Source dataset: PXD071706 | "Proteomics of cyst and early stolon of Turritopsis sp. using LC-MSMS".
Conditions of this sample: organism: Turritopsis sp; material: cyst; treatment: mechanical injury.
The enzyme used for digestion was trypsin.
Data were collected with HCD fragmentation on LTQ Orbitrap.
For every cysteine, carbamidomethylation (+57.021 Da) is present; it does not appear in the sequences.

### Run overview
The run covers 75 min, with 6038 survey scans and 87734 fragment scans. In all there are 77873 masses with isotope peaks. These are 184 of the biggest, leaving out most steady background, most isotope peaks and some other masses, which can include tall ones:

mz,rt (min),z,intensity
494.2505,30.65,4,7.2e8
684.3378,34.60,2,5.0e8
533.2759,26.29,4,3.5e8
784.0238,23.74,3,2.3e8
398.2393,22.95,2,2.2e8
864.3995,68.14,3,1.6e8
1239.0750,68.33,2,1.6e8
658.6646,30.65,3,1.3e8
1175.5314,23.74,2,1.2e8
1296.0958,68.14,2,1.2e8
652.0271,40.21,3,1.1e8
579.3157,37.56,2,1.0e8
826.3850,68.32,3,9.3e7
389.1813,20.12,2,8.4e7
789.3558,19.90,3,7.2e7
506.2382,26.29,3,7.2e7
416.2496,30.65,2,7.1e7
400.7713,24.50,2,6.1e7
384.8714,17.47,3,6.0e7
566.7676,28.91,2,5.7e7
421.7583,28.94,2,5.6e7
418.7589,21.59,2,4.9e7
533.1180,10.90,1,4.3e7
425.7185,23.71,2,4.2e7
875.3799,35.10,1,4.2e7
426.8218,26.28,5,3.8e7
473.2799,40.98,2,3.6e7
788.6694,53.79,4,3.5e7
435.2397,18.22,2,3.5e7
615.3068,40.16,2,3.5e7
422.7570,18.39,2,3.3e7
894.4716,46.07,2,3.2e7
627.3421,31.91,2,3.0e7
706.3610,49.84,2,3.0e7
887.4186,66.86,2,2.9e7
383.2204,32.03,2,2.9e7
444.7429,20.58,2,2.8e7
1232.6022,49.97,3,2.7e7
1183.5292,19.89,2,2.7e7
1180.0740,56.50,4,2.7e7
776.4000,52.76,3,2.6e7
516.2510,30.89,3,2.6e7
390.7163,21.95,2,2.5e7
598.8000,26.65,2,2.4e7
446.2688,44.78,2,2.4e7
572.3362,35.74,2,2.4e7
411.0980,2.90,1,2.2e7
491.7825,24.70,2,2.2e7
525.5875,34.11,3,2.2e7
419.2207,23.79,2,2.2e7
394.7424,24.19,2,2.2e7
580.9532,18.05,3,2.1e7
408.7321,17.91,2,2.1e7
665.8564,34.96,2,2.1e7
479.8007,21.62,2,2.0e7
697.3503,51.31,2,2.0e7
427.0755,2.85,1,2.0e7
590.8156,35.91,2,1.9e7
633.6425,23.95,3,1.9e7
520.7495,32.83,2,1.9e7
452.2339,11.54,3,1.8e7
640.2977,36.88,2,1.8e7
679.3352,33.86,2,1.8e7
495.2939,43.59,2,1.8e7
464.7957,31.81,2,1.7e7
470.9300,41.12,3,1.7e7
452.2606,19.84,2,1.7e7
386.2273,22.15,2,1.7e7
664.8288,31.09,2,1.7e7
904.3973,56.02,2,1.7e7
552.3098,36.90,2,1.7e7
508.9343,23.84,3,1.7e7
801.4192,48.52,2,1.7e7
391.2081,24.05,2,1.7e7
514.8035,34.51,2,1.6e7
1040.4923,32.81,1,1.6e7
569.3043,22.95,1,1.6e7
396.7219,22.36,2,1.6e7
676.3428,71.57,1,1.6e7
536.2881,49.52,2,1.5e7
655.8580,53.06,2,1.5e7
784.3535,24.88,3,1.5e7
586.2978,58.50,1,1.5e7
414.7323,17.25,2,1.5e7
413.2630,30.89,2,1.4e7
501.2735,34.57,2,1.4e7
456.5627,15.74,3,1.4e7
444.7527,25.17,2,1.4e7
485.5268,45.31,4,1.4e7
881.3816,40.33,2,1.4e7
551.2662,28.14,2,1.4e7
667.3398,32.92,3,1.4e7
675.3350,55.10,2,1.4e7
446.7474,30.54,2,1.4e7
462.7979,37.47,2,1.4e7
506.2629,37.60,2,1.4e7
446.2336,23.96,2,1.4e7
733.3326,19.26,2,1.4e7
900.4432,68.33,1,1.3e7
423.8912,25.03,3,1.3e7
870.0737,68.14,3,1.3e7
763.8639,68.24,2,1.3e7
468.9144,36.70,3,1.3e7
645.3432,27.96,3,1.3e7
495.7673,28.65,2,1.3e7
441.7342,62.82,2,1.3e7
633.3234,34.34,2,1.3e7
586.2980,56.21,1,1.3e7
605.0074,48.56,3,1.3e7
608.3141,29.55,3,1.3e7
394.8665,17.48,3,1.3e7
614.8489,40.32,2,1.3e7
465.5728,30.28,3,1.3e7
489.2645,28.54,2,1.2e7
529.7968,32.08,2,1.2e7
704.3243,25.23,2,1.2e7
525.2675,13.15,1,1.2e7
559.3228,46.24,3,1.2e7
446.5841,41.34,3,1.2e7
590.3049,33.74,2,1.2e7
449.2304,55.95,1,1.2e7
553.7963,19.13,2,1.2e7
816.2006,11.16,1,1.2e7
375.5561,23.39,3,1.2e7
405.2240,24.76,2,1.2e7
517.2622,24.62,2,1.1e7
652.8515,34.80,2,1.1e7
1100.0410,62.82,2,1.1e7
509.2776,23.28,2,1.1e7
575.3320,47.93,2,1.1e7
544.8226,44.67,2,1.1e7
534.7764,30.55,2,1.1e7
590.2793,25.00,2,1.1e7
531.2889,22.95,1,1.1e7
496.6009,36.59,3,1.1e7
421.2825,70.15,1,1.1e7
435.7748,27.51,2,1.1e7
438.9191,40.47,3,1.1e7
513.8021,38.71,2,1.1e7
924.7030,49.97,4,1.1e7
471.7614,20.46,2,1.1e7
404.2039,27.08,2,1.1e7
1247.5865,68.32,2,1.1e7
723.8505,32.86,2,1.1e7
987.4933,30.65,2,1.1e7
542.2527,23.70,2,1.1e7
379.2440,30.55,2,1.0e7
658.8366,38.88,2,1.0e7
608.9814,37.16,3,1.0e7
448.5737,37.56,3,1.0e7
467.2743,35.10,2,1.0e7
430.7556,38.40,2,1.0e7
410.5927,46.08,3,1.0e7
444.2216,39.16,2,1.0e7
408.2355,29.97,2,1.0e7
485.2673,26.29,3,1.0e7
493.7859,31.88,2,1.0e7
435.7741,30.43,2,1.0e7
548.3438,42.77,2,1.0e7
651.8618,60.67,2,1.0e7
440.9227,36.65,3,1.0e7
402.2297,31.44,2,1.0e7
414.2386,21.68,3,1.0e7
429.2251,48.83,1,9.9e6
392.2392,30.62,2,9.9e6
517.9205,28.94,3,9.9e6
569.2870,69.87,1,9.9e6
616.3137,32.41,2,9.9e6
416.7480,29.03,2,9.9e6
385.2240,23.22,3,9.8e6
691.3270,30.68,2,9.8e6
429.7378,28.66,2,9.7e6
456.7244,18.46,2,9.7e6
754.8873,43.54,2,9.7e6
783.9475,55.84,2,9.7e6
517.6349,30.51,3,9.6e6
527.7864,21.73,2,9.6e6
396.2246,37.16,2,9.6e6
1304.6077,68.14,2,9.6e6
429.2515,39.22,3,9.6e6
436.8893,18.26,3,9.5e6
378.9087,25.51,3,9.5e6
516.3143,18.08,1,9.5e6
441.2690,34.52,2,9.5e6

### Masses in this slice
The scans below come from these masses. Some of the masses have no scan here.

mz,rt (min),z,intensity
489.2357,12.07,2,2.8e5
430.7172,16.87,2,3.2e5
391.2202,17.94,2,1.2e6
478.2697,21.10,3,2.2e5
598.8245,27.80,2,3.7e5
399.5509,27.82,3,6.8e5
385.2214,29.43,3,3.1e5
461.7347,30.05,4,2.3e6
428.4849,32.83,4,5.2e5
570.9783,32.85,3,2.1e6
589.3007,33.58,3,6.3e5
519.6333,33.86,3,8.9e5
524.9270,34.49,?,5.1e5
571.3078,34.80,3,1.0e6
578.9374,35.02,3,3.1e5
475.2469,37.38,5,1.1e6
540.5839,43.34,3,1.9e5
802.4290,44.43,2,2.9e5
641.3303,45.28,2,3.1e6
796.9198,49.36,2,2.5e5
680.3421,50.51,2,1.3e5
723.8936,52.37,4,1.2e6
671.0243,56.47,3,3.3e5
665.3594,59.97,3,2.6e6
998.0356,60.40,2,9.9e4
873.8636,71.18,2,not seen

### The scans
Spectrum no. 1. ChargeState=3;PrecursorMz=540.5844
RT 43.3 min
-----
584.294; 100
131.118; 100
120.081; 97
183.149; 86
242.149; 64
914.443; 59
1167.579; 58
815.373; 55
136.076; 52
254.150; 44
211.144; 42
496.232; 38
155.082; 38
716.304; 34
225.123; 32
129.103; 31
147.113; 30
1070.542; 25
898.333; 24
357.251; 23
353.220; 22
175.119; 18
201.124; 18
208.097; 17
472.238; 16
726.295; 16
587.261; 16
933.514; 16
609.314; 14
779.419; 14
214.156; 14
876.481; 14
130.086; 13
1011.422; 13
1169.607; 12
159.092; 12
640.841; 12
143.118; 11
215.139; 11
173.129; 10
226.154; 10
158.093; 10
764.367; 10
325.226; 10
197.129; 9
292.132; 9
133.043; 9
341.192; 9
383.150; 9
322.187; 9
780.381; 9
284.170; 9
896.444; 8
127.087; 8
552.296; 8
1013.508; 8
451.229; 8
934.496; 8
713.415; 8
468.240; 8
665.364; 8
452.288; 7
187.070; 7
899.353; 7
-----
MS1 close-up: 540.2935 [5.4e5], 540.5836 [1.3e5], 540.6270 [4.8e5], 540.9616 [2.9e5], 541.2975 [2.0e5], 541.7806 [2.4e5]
Peak assignments: [(175.119, "y1 +R"), (322.187, "y2 +F"), (451.229, "y3 +E"), (726.295, "y5 +CD"), (898.333, "y7 +GD"), (1011.422, "y8 +L"), (383.150, "b3 +HMN"), (496.232, "b4 +L"), (609.314, "b5 +I"), (779.419, "b7 +LG"), (158.093, "y1-NH3"), (468.240, "a4"), (120.081, "immonium F"), (133.043, "immonium C(cam)")]
Suggested sequence: HMNLILGDCDEFR (near certain, 99%)

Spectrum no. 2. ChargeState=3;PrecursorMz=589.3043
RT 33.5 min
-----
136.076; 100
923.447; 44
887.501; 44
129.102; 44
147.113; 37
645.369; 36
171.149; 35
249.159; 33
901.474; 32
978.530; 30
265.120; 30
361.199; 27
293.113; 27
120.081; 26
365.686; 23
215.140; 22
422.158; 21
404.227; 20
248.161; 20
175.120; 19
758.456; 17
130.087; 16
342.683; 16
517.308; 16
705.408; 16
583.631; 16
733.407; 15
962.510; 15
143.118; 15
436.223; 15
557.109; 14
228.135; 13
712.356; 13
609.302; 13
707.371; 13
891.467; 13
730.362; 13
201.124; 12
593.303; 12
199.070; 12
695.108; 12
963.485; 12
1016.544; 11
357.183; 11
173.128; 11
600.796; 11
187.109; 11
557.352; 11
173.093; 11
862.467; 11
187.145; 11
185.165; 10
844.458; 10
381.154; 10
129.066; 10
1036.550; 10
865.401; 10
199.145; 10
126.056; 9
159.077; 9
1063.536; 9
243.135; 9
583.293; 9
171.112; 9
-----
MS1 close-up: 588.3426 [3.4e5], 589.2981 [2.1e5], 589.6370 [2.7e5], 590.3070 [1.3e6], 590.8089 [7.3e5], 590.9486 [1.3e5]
Peak assignments: [(147.113, "y1 +K"), (248.161, "y2 +T"), (436.223, "y4 +GM"), (707.371, "y7 +TGI"), (342.683, "b6²⁺"), (609.302, "b11²⁺"), (129.102, "y1-H2O"), (130.087, "y1-NH3"), (600.796, "b11-NH3²⁺"), (583.631, "p-NH3³⁺"), (120.081, "immonium F")]
Suggested sequence: E[-18.0106]EKTITIFDTGIGMTK (long shot, 10%) / EE[-18.0106]KTITIFDTGIGMTK (long shot, 10%) / EEKTIT[-18.0106]IFDTGIGMTK (long shot, 10%) / EEKT[-18.0106]ITIFDTGIGMTK (long shot, 5%) / something else (likely, 65%)

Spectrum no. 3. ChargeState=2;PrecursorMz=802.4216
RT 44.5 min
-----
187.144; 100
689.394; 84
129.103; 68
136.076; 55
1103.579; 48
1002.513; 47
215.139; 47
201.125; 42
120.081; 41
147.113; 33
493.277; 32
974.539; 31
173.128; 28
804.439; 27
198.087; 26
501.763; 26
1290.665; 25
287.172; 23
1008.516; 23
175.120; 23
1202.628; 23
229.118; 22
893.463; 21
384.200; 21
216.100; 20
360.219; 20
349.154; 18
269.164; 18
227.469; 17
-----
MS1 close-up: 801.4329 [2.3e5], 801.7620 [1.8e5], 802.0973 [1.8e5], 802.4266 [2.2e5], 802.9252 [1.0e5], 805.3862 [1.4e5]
Peak assignments: [(147.113, "y1 +K"), (493.277, "y4 +FQA"), (689.394, "y6 +PV"), (804.439, "y7 +D"), (974.539, "y9 +AV"), (1103.579, "y10 +E"), (1202.628, "y11 +V"), (216.100, "b3 +GTG"), (129.103, "y1-H2O"), (201.125, "y2-NH3"), (198.087, "b3-H2O"), (229.118, "int VE"), (120.081, "immonium F")]
Suggested sequence: GTGVSVEAVDPVFQAK (near certain, 99%)

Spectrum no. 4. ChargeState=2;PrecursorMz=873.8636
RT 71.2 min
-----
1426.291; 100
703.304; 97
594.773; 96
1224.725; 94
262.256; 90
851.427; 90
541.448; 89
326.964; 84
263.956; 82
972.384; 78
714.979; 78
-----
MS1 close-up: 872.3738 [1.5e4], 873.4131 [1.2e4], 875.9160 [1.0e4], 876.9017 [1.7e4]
Peak assignments: no ion series assigned
Suggested sequence: unassigned

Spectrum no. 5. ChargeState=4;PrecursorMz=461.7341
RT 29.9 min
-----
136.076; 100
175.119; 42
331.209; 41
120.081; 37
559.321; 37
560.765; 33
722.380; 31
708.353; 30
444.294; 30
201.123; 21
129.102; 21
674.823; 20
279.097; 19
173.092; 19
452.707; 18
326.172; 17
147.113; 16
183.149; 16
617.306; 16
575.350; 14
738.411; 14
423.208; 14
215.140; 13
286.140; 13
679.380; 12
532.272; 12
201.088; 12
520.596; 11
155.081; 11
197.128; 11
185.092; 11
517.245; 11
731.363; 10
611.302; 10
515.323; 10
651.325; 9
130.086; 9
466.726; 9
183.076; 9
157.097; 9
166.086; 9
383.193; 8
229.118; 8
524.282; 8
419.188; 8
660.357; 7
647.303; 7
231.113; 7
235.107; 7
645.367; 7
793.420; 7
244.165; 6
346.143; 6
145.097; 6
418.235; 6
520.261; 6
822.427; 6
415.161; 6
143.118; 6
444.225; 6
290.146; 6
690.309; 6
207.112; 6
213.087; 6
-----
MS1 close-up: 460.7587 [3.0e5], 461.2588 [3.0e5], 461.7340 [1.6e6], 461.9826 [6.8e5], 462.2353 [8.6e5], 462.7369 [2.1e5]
Peak assignments: [(175.119, "y1 +R"), (651.325, "y5"), (326.172, "y5²⁺"), (708.353, "y6 +G"), (423.208, "y7²⁺ +H"), (466.726, "y8²⁺ +S"), (517.245, "y9²⁺ +T"), (560.765, "y10²⁺ +S"), (617.306, "y11²⁺ +L"), (674.823, "y12²⁺ +D"), (731.363, "y13²⁺ +L"), (520.261, "y14³⁺ +P"), (286.140, "b3 +IGD"), (383.193, "b4 +P"), (611.302, "b6 +LD"), (143.118, "a2"), (520.596, "y14³⁺ isotope")]
Suggested sequence: IGDPLDLSTSHGPQNHR (near certain, 99%)

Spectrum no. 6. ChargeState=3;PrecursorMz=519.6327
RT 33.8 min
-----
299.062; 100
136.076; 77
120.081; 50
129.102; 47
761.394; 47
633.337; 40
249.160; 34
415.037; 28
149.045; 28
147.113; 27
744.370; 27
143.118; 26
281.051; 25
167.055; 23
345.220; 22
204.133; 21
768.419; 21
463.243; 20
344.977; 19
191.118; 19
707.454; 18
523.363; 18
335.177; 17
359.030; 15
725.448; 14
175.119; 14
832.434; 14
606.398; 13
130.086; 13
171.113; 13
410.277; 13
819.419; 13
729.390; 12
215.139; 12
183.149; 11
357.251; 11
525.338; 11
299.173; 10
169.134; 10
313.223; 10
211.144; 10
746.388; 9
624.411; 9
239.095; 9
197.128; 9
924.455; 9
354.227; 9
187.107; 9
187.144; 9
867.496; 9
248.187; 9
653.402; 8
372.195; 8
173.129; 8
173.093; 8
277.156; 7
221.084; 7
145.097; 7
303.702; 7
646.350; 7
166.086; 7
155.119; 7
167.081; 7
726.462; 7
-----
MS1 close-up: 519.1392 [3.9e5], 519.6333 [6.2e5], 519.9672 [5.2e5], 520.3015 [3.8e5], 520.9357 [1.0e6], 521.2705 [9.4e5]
Peak assignments: [(147.113, "y1 +K"), (204.133, "y2 +G"), (335.177, "y3 +M"), (633.337, "y6 +GLQ"), (761.394, "y7 +Q"), (832.434, "y8 +A"), (313.223, "b3 +KLA"), (410.277, "b4 +P"), (523.363, "b5 +I"), (624.411, "b6 +T"), (725.448, "b7 +T"), (129.102, "y1-H2O"), (130.086, "y1-NH3"), (187.107, "y2-NH3"), (744.370, "y7-NH3"), (197.128, "b4-NH3²⁺"), (606.398, "b6-H2O"), (303.702, "b6-H2O²⁺"), (707.454, "b7-H2O"), (354.227, "b7-H2O²⁺"), (299.173, "int QGL")]
Suggested sequence: KLAPITTAQGLQMGK (near certain, 99%)

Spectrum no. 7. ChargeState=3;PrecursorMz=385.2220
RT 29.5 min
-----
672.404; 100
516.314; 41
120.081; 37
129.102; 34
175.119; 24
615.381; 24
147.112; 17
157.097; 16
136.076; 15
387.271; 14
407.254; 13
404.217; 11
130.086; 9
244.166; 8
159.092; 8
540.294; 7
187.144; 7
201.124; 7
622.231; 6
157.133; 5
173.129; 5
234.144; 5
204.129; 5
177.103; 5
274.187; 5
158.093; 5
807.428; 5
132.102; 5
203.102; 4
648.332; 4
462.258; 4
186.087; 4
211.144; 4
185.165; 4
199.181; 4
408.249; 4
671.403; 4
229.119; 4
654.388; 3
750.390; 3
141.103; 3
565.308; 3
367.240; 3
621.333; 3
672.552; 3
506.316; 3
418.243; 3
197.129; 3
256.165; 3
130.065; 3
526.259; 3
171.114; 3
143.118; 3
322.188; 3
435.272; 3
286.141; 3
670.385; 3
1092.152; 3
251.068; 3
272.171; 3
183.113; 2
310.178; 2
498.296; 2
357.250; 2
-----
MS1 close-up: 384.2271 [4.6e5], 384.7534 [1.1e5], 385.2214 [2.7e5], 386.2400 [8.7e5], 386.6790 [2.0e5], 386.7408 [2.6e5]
Peak assignments: [(147.112, "y1 +K"), (234.144, "y2 +S"), (462.258, "y4 +DL"), (648.332, "y5 +W"), (407.254, "b3 +RLH"), (204.129, "b3²⁺"), (506.316, "b4 +V"), (807.428, "b6 +WD"), (404.217, "b6²⁺"), (129.102, "y1-H2O"), (130.086, "y1-NH3"), (159.092, "immonium W")]
Suggested sequence: RLHVWDLSK (very likely, 85%) / something else (long shot, 15%)

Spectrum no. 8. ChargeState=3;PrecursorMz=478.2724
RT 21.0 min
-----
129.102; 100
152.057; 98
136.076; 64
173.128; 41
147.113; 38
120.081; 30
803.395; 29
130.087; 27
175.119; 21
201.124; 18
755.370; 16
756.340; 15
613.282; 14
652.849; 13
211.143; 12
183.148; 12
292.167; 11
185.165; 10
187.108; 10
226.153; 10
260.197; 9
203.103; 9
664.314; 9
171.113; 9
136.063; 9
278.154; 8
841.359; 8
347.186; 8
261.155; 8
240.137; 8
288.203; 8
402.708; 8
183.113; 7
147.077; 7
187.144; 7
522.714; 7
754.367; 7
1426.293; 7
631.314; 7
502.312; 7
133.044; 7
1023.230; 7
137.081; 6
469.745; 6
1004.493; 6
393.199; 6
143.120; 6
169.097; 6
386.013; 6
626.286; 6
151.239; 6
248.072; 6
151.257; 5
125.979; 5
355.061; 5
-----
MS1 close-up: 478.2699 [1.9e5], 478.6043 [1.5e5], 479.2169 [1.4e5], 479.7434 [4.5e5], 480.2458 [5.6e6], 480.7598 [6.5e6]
Peak assignments: no ion series assigned
Suggested sequence: no confident match

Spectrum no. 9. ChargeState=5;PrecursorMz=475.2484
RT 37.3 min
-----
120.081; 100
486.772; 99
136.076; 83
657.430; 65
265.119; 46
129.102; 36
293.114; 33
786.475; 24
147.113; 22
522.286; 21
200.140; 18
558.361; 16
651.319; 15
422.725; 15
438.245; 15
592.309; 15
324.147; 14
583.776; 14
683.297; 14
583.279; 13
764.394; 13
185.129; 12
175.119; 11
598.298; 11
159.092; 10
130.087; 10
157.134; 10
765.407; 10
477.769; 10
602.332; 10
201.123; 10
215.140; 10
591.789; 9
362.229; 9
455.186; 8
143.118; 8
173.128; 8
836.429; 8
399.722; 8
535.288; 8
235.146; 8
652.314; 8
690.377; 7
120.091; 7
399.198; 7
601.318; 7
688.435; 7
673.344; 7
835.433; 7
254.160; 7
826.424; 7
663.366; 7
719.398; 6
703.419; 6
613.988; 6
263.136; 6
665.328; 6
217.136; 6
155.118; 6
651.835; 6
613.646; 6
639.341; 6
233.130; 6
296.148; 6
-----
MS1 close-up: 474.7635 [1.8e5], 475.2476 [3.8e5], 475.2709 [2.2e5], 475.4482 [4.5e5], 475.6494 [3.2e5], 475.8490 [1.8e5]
Peak assignments: [(147.113, "y1 +K"), (438.245, "y4 +GPH"), (486.772, "y9²⁺"), (522.286, "y10²⁺ +A"), (324.147, "b2 +HW"), (455.186, "b3 +M"), (683.297, "b5 +LD"), (591.789, "b10²⁺"), (665.328, "b11²⁺ +F"), (129.102, "y1-H2O"), (130.087, "y1-NH3"), (477.769, "y9-H2O²⁺"), (583.279, "b10-NH3²⁺"), (296.148, "a2"), (120.081, "immonium F"), (159.092, "immonium W"), (583.776, "b10-NH3²⁺ isotope")]
Suggested sequence: HWMLDKLSGNFAPRPSPGPHK (near certain, 99%)

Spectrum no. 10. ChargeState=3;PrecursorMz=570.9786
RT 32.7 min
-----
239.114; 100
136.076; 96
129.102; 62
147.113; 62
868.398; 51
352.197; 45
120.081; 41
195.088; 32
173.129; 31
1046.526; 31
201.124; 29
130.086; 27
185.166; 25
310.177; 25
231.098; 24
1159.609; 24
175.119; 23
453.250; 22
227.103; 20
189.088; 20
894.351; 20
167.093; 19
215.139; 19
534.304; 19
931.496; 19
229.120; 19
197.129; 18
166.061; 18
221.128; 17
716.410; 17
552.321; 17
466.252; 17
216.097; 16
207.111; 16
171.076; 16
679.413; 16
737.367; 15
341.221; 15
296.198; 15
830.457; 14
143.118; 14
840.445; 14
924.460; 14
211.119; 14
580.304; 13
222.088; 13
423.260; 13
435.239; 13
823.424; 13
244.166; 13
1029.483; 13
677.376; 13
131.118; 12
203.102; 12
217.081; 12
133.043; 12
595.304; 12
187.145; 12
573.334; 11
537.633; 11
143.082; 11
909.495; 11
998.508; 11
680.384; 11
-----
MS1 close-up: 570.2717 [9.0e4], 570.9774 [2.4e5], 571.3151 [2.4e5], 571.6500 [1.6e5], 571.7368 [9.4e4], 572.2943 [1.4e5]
Peak assignments: [(147.113, "y1 +K"), (310.177, "y2 +Y"), (423.260, "y3 +L"), (716.410, "y6 +GHV"), (830.457, "y7 +N"), (931.496, "y8 +T"), (466.252, "y8²⁺"), (1046.526, "y9 +D"), (1159.609, "y10 +I"), (580.304, "y10²⁺"), (239.114, "b2 +TH"), (352.197, "b3 +L"), (453.250, "b4 +T"), (552.321, "b5 +V"), (595.304, "b11²⁺"), (129.102, "y1-H2O"), (130.086, "y1-NH3"), (435.239, "b4-H2O"), (534.304, "b5-H2O"), (211.119, "a2"), (167.093, "int GH-CO"), (173.129, "int TV-CO"), (187.145, "int LT-CO"), (189.088, "int DT-CO"), (195.088, "int GH"), (197.129, "int LT-H2O"), (201.124, "int TV"), (215.139, "int LT"), (216.097, "int TN"), (217.081, "int DT"), (229.120, "int ID"), (136.076, "immonium Y")]
Suggested sequence: THLTVIDTNGHVLYK (near certain, 99%)

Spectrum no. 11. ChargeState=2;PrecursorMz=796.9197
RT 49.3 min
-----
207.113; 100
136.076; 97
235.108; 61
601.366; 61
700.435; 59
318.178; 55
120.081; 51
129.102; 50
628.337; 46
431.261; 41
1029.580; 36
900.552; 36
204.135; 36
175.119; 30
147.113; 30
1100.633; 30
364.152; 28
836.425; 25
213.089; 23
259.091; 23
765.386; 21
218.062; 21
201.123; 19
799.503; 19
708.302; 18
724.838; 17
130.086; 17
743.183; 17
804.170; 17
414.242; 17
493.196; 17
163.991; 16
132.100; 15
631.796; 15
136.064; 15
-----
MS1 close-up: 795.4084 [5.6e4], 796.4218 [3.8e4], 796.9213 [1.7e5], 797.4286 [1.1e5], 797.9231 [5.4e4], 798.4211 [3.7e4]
Peak assignments: [(147.113, "y1 +K"), (204.135, "y2 +G"), (318.178, "y3 +N"), (431.261, "y4 +I"), (601.366, "y6 +GI"), (700.435, "y7 +V"), (799.503, "y8 +V"), (900.552, "y9 +T"), (1100.633, "y11 +AE"), (235.108, "b2 +AY"), (364.152, "b3 +E"), (493.196, "b4 +E"), (129.102, "y1-H2O"), (130.086, "y1-NH3"), (207.113, "a2"), (201.123, "int TV"), (259.091, "int EE"), (136.076, "immonium Y")]
Suggested sequence: AYEEAETVVGIINGK (near certain, 99%)

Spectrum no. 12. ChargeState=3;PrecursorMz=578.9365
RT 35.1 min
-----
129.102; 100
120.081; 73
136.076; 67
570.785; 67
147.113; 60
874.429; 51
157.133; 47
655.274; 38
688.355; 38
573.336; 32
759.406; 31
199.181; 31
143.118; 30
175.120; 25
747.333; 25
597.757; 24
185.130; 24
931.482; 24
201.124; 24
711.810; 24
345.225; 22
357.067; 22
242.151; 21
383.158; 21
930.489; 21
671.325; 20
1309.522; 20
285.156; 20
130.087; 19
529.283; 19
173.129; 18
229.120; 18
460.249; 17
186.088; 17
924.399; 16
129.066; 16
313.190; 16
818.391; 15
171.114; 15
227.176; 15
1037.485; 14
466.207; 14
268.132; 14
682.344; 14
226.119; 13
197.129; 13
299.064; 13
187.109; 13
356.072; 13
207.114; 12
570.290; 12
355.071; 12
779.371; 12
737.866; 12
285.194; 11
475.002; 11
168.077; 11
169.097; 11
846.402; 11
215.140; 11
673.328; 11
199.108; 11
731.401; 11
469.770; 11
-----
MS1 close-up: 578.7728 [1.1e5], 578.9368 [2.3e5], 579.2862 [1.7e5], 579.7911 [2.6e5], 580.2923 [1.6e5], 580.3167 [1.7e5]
Peak assignments: [(147.113, "y1 +K"), (671.325, "y5"), (818.391, "y6 +F"), (597.757, "y9²⁺ +DCT"), (1309.522, "y10 +D"), (655.274, "y10²⁺"), (711.810, "y11²⁺ +I"), (747.333, "y12²⁺ +A"), (129.066, "b2 +AG"), (242.151, "b3 +I"), (313.190, "b4 +A"), (129.102, "y1-H2O"), (130.087, "y1-NH3"), (285.194, "a4"), (120.081, "immonium F")]
Suggested sequence: AGIAIDDCTFHQCVK (near certain, 99%)

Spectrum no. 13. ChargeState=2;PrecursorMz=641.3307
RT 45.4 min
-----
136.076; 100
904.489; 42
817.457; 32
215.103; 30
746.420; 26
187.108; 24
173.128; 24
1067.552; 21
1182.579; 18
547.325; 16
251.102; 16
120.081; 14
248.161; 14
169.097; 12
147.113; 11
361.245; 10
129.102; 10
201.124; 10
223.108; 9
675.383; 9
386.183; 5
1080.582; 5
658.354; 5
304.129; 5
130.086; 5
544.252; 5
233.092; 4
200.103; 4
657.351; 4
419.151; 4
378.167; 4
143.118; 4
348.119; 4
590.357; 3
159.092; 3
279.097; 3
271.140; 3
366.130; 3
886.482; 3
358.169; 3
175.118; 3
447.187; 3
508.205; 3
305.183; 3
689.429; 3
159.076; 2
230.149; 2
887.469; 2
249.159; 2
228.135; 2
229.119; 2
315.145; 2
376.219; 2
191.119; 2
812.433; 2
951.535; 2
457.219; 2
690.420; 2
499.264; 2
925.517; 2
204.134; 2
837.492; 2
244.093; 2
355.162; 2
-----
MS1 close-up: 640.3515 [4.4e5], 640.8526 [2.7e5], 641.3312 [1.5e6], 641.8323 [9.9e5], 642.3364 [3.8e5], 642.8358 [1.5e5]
Peak assignments: [(147.113, "y1 +K"), (248.161, "y2 +T"), (361.245, "y3 +L"), (547.325, "y4 +W"), (675.383, "y5 +Q"), (746.420, "y6 +A"), (817.457, "y7 +A"), (904.489, "y8 +S"), (1067.552, "y9 +Y"), (1182.579, "y10 +D"), (215.103, "b2 +VD"), (378.167, "b3 +Y"), (129.102, "y1-H2O"), (130.086, "y1-NH3"), (230.149, "y2-H2O"), (658.354, "y5-NH3"), (886.482, "y8-H2O"), (887.469, "y8-NH3"), (447.187, "b4-H2O"), (187.108, "a2"), (159.076, "int SA"), (200.103, "int AQ"), (223.108, "int YS-CO"), (233.092, "int YS-H2O"), (251.102, "int YS"), (271.140, "int AAQ"), (279.097, "int DY"), (315.145, "int QW"), (348.119, "int DYS-H2O"), (366.130, "int DYS"), (386.183, "int AQW"), (457.219, "int AAQW"), (499.264, "int AQWL"), (136.076, "immonium Y"), (159.092, "immonium W")]
Suggested sequence: VDYSAAQWLTK (near certain, 99%)

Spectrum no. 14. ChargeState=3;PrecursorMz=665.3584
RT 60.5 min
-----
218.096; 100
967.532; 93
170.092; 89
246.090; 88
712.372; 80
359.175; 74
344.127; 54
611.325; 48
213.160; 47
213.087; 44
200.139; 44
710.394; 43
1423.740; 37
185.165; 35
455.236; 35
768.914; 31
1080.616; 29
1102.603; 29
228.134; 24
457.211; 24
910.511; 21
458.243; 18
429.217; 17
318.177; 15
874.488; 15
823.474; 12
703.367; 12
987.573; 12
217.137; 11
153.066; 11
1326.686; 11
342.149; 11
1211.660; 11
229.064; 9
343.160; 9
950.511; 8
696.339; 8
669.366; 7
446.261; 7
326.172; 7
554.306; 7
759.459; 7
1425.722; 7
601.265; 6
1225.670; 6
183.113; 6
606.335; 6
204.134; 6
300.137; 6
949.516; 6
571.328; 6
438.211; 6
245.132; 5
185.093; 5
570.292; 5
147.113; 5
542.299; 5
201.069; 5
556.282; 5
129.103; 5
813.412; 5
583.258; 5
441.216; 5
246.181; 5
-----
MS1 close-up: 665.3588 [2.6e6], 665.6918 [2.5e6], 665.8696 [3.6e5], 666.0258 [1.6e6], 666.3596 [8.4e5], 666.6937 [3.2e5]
Peak assignments: [(147.113, "y1 +K"), (204.134, "y2 +G"), (318.177, "y3 +N"), (455.236, "y4 +H"), (554.306, "y5 +V"), (611.325, "y6 +G"), (710.394, "y7 +V"), (1326.686, "y13"), (1423.740, "y14 +P"), (712.372, "y14²⁺"), (246.090, "b2 +NM"), (359.175, "b3 +I"), (571.328, "b5 +IV"), (129.103, "y1-H2O"), (438.211, "y4-NH3"), (703.367, "y14-H2O²⁺"), (229.064, "b2-NH3"), (342.149, "b3-NH3"), (218.096, "a2"), (185.165, "int IV-CO"), (213.160, "int IV"), (217.137, "int MI-CO"), (245.132, "int MI"), (326.172, "int VPE"), (457.211, "int VPEM")]
Suggested sequence: NMIIVPEMIGSVVGVHNGK (toss-up, 55%) / NMIVIPEMIGSVVGVHNGK (toss-up, 40%)
Apparently also in the isolation window: NLDLDSIIAEVK, charge 2, m/z 665.37; its peaks: b2 228.134, y2 246.181, b3 343.160, y4 446.261, y7 759.459, y8 874.488, y9 987.573, y10 1102.603

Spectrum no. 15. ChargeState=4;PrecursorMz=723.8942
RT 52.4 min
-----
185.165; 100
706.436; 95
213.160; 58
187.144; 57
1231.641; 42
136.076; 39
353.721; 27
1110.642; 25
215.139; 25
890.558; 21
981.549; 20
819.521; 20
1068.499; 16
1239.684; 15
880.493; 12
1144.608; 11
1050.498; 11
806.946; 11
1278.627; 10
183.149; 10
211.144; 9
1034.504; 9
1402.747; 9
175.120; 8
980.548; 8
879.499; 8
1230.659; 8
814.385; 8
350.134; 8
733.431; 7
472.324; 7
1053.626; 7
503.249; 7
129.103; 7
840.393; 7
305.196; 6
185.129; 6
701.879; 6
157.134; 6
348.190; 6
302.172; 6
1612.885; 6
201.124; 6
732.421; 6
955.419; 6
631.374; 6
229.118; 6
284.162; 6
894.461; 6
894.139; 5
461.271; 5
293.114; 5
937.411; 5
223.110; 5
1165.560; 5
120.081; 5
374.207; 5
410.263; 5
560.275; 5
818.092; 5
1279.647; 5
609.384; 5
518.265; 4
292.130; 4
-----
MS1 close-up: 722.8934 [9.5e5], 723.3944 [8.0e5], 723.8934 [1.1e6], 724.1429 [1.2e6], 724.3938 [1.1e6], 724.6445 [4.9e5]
Peak assignments: [(175.120, "y1 +R"), (472.324, "y4 +AIL"), (609.384, "y5 +H"), (305.196, "y5²⁺"), (706.436, "y6 +P"), (353.721, "y6²⁺"), (819.521, "y7 +L"), (410.263, "y7²⁺"), (890.558, "y8 +A"), (1053.626, "y9 +Y"), (1110.642, "y10 +G"), (1239.684, "y11 +E"), (1402.747, "y12 +Y"), (701.879, "y12²⁺"), (1612.885, "y14 +PI"), (806.946, "y14²⁺"), (818.092, "y23³⁺"), (213.160, "b2 +IV"), (185.165, "a2"), (157.134, "int AL-CO"), (183.149, "int PI-CO"), (185.129, "int AL"), (201.124, "int TV"), (211.144, "int PI"), (229.118, "int LD"), (292.130, "int GYA"), (293.114, "int YE"), (348.190, "int YAL"), (350.134, "int YEG"), (374.207, "int PIY"), (503.249, "int PIYE"), (560.275, "int PIYEG"), (136.076, "immonium Y")]
Suggested sequence: IVLDSGDGVSHTVPIYEGYALPHAILR (toss-up, 50%) / IVLDSGDGVSHTVPIYEGYALPHAIIR (toss-up, 50%)

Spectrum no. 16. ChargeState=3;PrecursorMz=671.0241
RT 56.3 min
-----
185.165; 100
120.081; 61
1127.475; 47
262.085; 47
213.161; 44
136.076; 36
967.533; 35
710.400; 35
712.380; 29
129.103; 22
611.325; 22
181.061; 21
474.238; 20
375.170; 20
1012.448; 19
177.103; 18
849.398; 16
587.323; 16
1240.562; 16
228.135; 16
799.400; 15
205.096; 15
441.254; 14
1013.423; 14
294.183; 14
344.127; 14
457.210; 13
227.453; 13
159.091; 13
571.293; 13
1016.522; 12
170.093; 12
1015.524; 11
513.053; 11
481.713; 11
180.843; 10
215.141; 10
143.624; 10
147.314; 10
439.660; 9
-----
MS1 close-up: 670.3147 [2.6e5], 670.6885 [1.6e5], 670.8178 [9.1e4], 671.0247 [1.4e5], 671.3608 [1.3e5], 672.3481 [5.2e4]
Peak assignments: [(611.325, "y6"), (710.400, "y7 +V"), (712.380, "y14²⁺"), (262.085, "b2 +NM[+15.9949]"), (375.170, "b3 +I"), (587.323, "b5 +IV"), (129.103, "y1-H2O")]
Suggested sequence: NM[+15.9949]IIVPEMIGSVVGVHNGK picked at isotope +1 (very likely, 85%) / something else (long shot, 15%)

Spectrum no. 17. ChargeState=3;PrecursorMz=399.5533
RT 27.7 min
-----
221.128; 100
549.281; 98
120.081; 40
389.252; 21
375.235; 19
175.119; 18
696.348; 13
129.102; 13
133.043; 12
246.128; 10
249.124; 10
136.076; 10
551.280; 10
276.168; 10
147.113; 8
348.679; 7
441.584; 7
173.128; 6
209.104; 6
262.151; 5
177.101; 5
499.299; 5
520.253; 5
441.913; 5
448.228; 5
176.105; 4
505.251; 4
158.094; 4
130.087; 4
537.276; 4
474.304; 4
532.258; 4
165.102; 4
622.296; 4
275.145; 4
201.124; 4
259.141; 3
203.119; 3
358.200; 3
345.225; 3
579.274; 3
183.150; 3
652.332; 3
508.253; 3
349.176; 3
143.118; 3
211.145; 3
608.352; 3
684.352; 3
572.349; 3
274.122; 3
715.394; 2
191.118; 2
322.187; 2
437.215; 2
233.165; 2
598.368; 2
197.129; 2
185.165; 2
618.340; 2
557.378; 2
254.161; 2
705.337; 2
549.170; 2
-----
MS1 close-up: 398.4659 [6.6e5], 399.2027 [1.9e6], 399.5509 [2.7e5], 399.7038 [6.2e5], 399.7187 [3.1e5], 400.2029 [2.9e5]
Peak assignments: [(175.119, "y1 +R"), (262.151, "y2 +S"), (375.235, "y3 +L"), (474.304, "y4 +V"), (209.104, "b2 +AH"), (322.187, "b3 +L"), (437.215, "b4 +D"), (508.253, "b5 +A"), (622.296, "b6 +N"), (158.094, "y1-NH3"), (705.337, "b7-H2O")]
Suggested sequence: AHLDANTVLSR (very likely, 90%)

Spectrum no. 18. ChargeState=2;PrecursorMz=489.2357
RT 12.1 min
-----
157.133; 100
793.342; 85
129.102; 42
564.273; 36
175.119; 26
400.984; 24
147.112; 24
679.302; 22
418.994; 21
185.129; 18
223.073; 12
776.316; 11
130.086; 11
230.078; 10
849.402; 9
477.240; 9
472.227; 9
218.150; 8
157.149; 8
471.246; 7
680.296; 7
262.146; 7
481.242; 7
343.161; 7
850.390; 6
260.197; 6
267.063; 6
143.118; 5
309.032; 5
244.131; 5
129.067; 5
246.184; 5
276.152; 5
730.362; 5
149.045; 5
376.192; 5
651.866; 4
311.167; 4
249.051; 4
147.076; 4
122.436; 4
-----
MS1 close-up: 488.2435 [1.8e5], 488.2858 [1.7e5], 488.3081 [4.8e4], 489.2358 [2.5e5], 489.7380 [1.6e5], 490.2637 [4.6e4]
Peak assignments: [(175.119, "y1 +R"), (376.192, "y3 +NS"), (477.240, "y4 +T"), (564.273, "y5 +S"), (679.302, "y6 +D"), (793.342, "y7 +N"), (185.129, "b2 +AI"), (776.316, "y7-NH3"), (157.133, "a2"), (230.078, "int ND"), (343.161, "int IND")]
Suggested sequence: AINDSTNSR (near certain, 99%)

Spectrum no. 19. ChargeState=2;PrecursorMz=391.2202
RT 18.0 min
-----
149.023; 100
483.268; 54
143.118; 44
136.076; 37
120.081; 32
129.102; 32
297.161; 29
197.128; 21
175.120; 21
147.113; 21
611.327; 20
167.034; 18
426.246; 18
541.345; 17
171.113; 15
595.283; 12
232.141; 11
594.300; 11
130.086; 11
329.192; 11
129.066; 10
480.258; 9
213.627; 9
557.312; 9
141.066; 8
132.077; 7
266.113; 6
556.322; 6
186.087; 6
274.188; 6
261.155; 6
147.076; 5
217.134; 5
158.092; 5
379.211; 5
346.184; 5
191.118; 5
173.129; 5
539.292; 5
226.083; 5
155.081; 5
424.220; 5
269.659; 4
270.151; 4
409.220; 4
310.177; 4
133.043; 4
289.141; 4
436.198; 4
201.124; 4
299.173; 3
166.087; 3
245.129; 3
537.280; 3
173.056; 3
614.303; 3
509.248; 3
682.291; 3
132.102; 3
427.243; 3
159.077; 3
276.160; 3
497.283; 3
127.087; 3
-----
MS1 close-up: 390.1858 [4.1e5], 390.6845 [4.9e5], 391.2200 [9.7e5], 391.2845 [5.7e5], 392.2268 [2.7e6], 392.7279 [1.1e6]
Peak assignments: [(175.120, "y1 +R"), (232.141, "y2 +G"), (329.192, "y3 +P"), (426.246, "y4 +P"), (213.627, "y4²⁺"), (483.268, "y5 +G"), (611.327, "y6 +Q"), (171.113, "b2 +GL"), (299.173, "b3 +Q"), (158.092, "y1-NH3"), (409.220, "y4-NH3"), (594.300, "y6-NH3"), (143.118, "a2")]
Suggested sequence: GLQGPPGR (near certain, 99%)

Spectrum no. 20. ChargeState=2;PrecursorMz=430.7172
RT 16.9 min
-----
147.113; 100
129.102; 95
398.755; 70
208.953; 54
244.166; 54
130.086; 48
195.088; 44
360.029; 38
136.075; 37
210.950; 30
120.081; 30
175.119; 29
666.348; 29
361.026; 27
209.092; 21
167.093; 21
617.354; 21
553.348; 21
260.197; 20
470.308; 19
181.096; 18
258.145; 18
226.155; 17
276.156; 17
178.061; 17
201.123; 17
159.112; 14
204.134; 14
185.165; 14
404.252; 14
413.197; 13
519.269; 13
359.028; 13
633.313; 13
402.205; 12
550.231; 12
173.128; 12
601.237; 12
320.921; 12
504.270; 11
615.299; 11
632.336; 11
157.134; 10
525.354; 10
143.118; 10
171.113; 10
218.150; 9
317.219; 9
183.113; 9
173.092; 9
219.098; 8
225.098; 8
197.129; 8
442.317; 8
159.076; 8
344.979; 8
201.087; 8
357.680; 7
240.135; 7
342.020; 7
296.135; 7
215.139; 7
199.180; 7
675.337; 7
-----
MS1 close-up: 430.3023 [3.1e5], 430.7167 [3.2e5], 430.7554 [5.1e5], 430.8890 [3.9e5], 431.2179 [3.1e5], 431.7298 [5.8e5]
Peak assignments: [(147.113, "y1 +K"), (260.197, "y2 +L"), (317.219, "y3 +G"), (404.252, "y4 +S"), (666.348, "y6 +FD"), (402.205, "y7²⁺ +H"), (195.088, "b2 +GH"), (601.237, "b6"), (129.102, "y1-H2O"), (130.086, "y1-NH3"), (167.093, "a2"), (240.135, "int SGL-H2O"), (258.145, "int SGL"), (120.081, "immonium F")]
Suggested sequence: GHFDSGLK (near certain, 99%)

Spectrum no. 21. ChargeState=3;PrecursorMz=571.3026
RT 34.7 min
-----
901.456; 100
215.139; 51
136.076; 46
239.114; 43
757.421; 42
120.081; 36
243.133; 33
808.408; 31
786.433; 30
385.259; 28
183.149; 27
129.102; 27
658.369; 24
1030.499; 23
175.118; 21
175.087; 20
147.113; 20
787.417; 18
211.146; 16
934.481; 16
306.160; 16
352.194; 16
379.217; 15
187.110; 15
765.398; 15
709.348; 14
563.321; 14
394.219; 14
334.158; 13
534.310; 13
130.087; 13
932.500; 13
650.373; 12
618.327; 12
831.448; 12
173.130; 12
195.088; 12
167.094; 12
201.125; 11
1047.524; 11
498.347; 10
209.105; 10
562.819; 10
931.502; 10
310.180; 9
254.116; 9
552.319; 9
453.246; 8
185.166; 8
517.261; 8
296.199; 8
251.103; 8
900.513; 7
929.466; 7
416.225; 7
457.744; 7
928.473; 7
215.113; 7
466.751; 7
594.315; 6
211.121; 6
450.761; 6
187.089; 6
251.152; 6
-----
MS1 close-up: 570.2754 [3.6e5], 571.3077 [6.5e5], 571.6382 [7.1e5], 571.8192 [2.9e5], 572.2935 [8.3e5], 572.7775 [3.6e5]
Against scan 10, the neutral mass is about 0.97 Da heavier. Recurring here: scan 10's b2, b3, b4, b5, y1 and y2. Moved by the same mass: that scan's y7 to 831.448.
Peak assignments: [(147.113, "y1 +K"), (310.180, "y2 +Y"), (831.448, "y7"), (416.225, "y7²⁺"), (932.500, "y8 +T"), (466.751, "y8²⁺"), (1047.524, "y9 +D"), (239.114, "b2 +TH"), (352.194, "b3 +L"), (453.246, "b4 +T"), (552.319, "b5 +V"), (129.102, "y1-H2O"), (130.087, "y1-NH3"), (457.744, "y8-H2O²⁺"), (1030.499, "y9-NH3"), (534.310, "b5-H2O"), (211.121, "a2"), (136.076, "immonium Y")]
Suggested sequence: THLTVIDTN[+0.9840]GHVLYK (very likely, 90%)

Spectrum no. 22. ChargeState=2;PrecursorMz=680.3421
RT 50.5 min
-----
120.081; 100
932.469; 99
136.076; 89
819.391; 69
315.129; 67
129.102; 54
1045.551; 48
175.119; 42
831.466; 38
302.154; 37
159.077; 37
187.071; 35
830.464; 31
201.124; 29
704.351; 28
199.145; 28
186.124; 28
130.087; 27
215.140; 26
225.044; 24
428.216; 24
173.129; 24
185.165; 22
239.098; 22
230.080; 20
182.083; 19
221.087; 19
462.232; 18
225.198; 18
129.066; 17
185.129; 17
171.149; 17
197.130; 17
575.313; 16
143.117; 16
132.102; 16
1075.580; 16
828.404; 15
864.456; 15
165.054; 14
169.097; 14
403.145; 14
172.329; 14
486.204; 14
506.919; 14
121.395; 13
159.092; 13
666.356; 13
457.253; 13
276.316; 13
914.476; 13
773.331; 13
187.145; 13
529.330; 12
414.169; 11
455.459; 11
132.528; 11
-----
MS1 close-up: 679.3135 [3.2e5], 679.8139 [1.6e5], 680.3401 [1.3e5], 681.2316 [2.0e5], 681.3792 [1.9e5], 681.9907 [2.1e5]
Peak assignments: [(175.119, "y1 +R"), (462.232, "y4 +TGE"), (575.313, "y5 +L"), (704.351, "y6 +E"), (819.391, "y7 +D"), (932.469, "y8 +I"), (1045.551, "y9 +I"), (187.071, "b2 +DA"), (315.129, "b3 +Q"), (428.216, "b4 +I"), (159.077, "a2")]
Suggested sequence: DAQIIDELTGER (near certain, 99%)

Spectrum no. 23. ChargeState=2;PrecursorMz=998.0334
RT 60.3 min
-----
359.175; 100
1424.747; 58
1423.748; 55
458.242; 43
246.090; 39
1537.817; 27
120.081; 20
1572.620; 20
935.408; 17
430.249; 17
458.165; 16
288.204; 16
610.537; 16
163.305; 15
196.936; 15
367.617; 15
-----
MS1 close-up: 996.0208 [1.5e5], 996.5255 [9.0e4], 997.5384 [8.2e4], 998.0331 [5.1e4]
Peak assignments: [(1423.748, "y14"), (246.090, "b2 +NM"), (359.175, "b3 +I"), (1424.747, "y14 isotope")]
Suggested sequence: NMIIVPEMIGSVVGVHNGK picked at isotope +1 (toss-up, 55%) / something else (toss-up, 45%)

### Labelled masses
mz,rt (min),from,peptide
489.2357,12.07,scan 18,AINDSTNSR
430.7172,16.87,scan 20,GHFDSGLK
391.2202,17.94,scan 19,GLQGPPGR
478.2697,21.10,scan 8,unlabelled
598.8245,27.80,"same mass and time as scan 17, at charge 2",AHLDANTVLSR
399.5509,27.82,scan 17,AHLDANTVLSR
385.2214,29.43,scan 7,RLHVWDLSK
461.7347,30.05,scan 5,IGDPLDLSTSHGPQNHR
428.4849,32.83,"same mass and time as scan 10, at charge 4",THLTVIDTNGHVLYK
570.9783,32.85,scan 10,THLTVIDTNGHVLYK
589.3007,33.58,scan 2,E[-18.0106]EKTITIFDTGIGMTK (only a guess)
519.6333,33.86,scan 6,KLAPITTAQGLQMGK
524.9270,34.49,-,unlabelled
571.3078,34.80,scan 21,THLTVIDTN[+0.9840]GHVLYK
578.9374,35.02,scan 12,AGIAIDDCTFHQCVK
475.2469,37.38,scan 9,HWMLDKLSGNFAPRPSPGPHK
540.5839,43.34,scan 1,HMNLILGDCDEFR
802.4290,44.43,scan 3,GTGVSVEAVDPVFQAK
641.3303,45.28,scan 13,VDYSAAQWLTK
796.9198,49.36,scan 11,AYEEAETVVGIINGK
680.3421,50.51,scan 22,DAQIIDELTGER
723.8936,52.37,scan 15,IVLDSGDGVSHTVPIYEGYALPHAILR (I or L uncertain)
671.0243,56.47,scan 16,NM[+15.9949]IIVPEMIGSVVGVHNGK picked at isotope +1
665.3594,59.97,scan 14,NMIIVPEMIGSVVGVHNGK (uncertain)
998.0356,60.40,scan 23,NMIIVPEMIGSVVGVHNGK picked at isotope +1 (uncertain)
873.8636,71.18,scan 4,unlabelled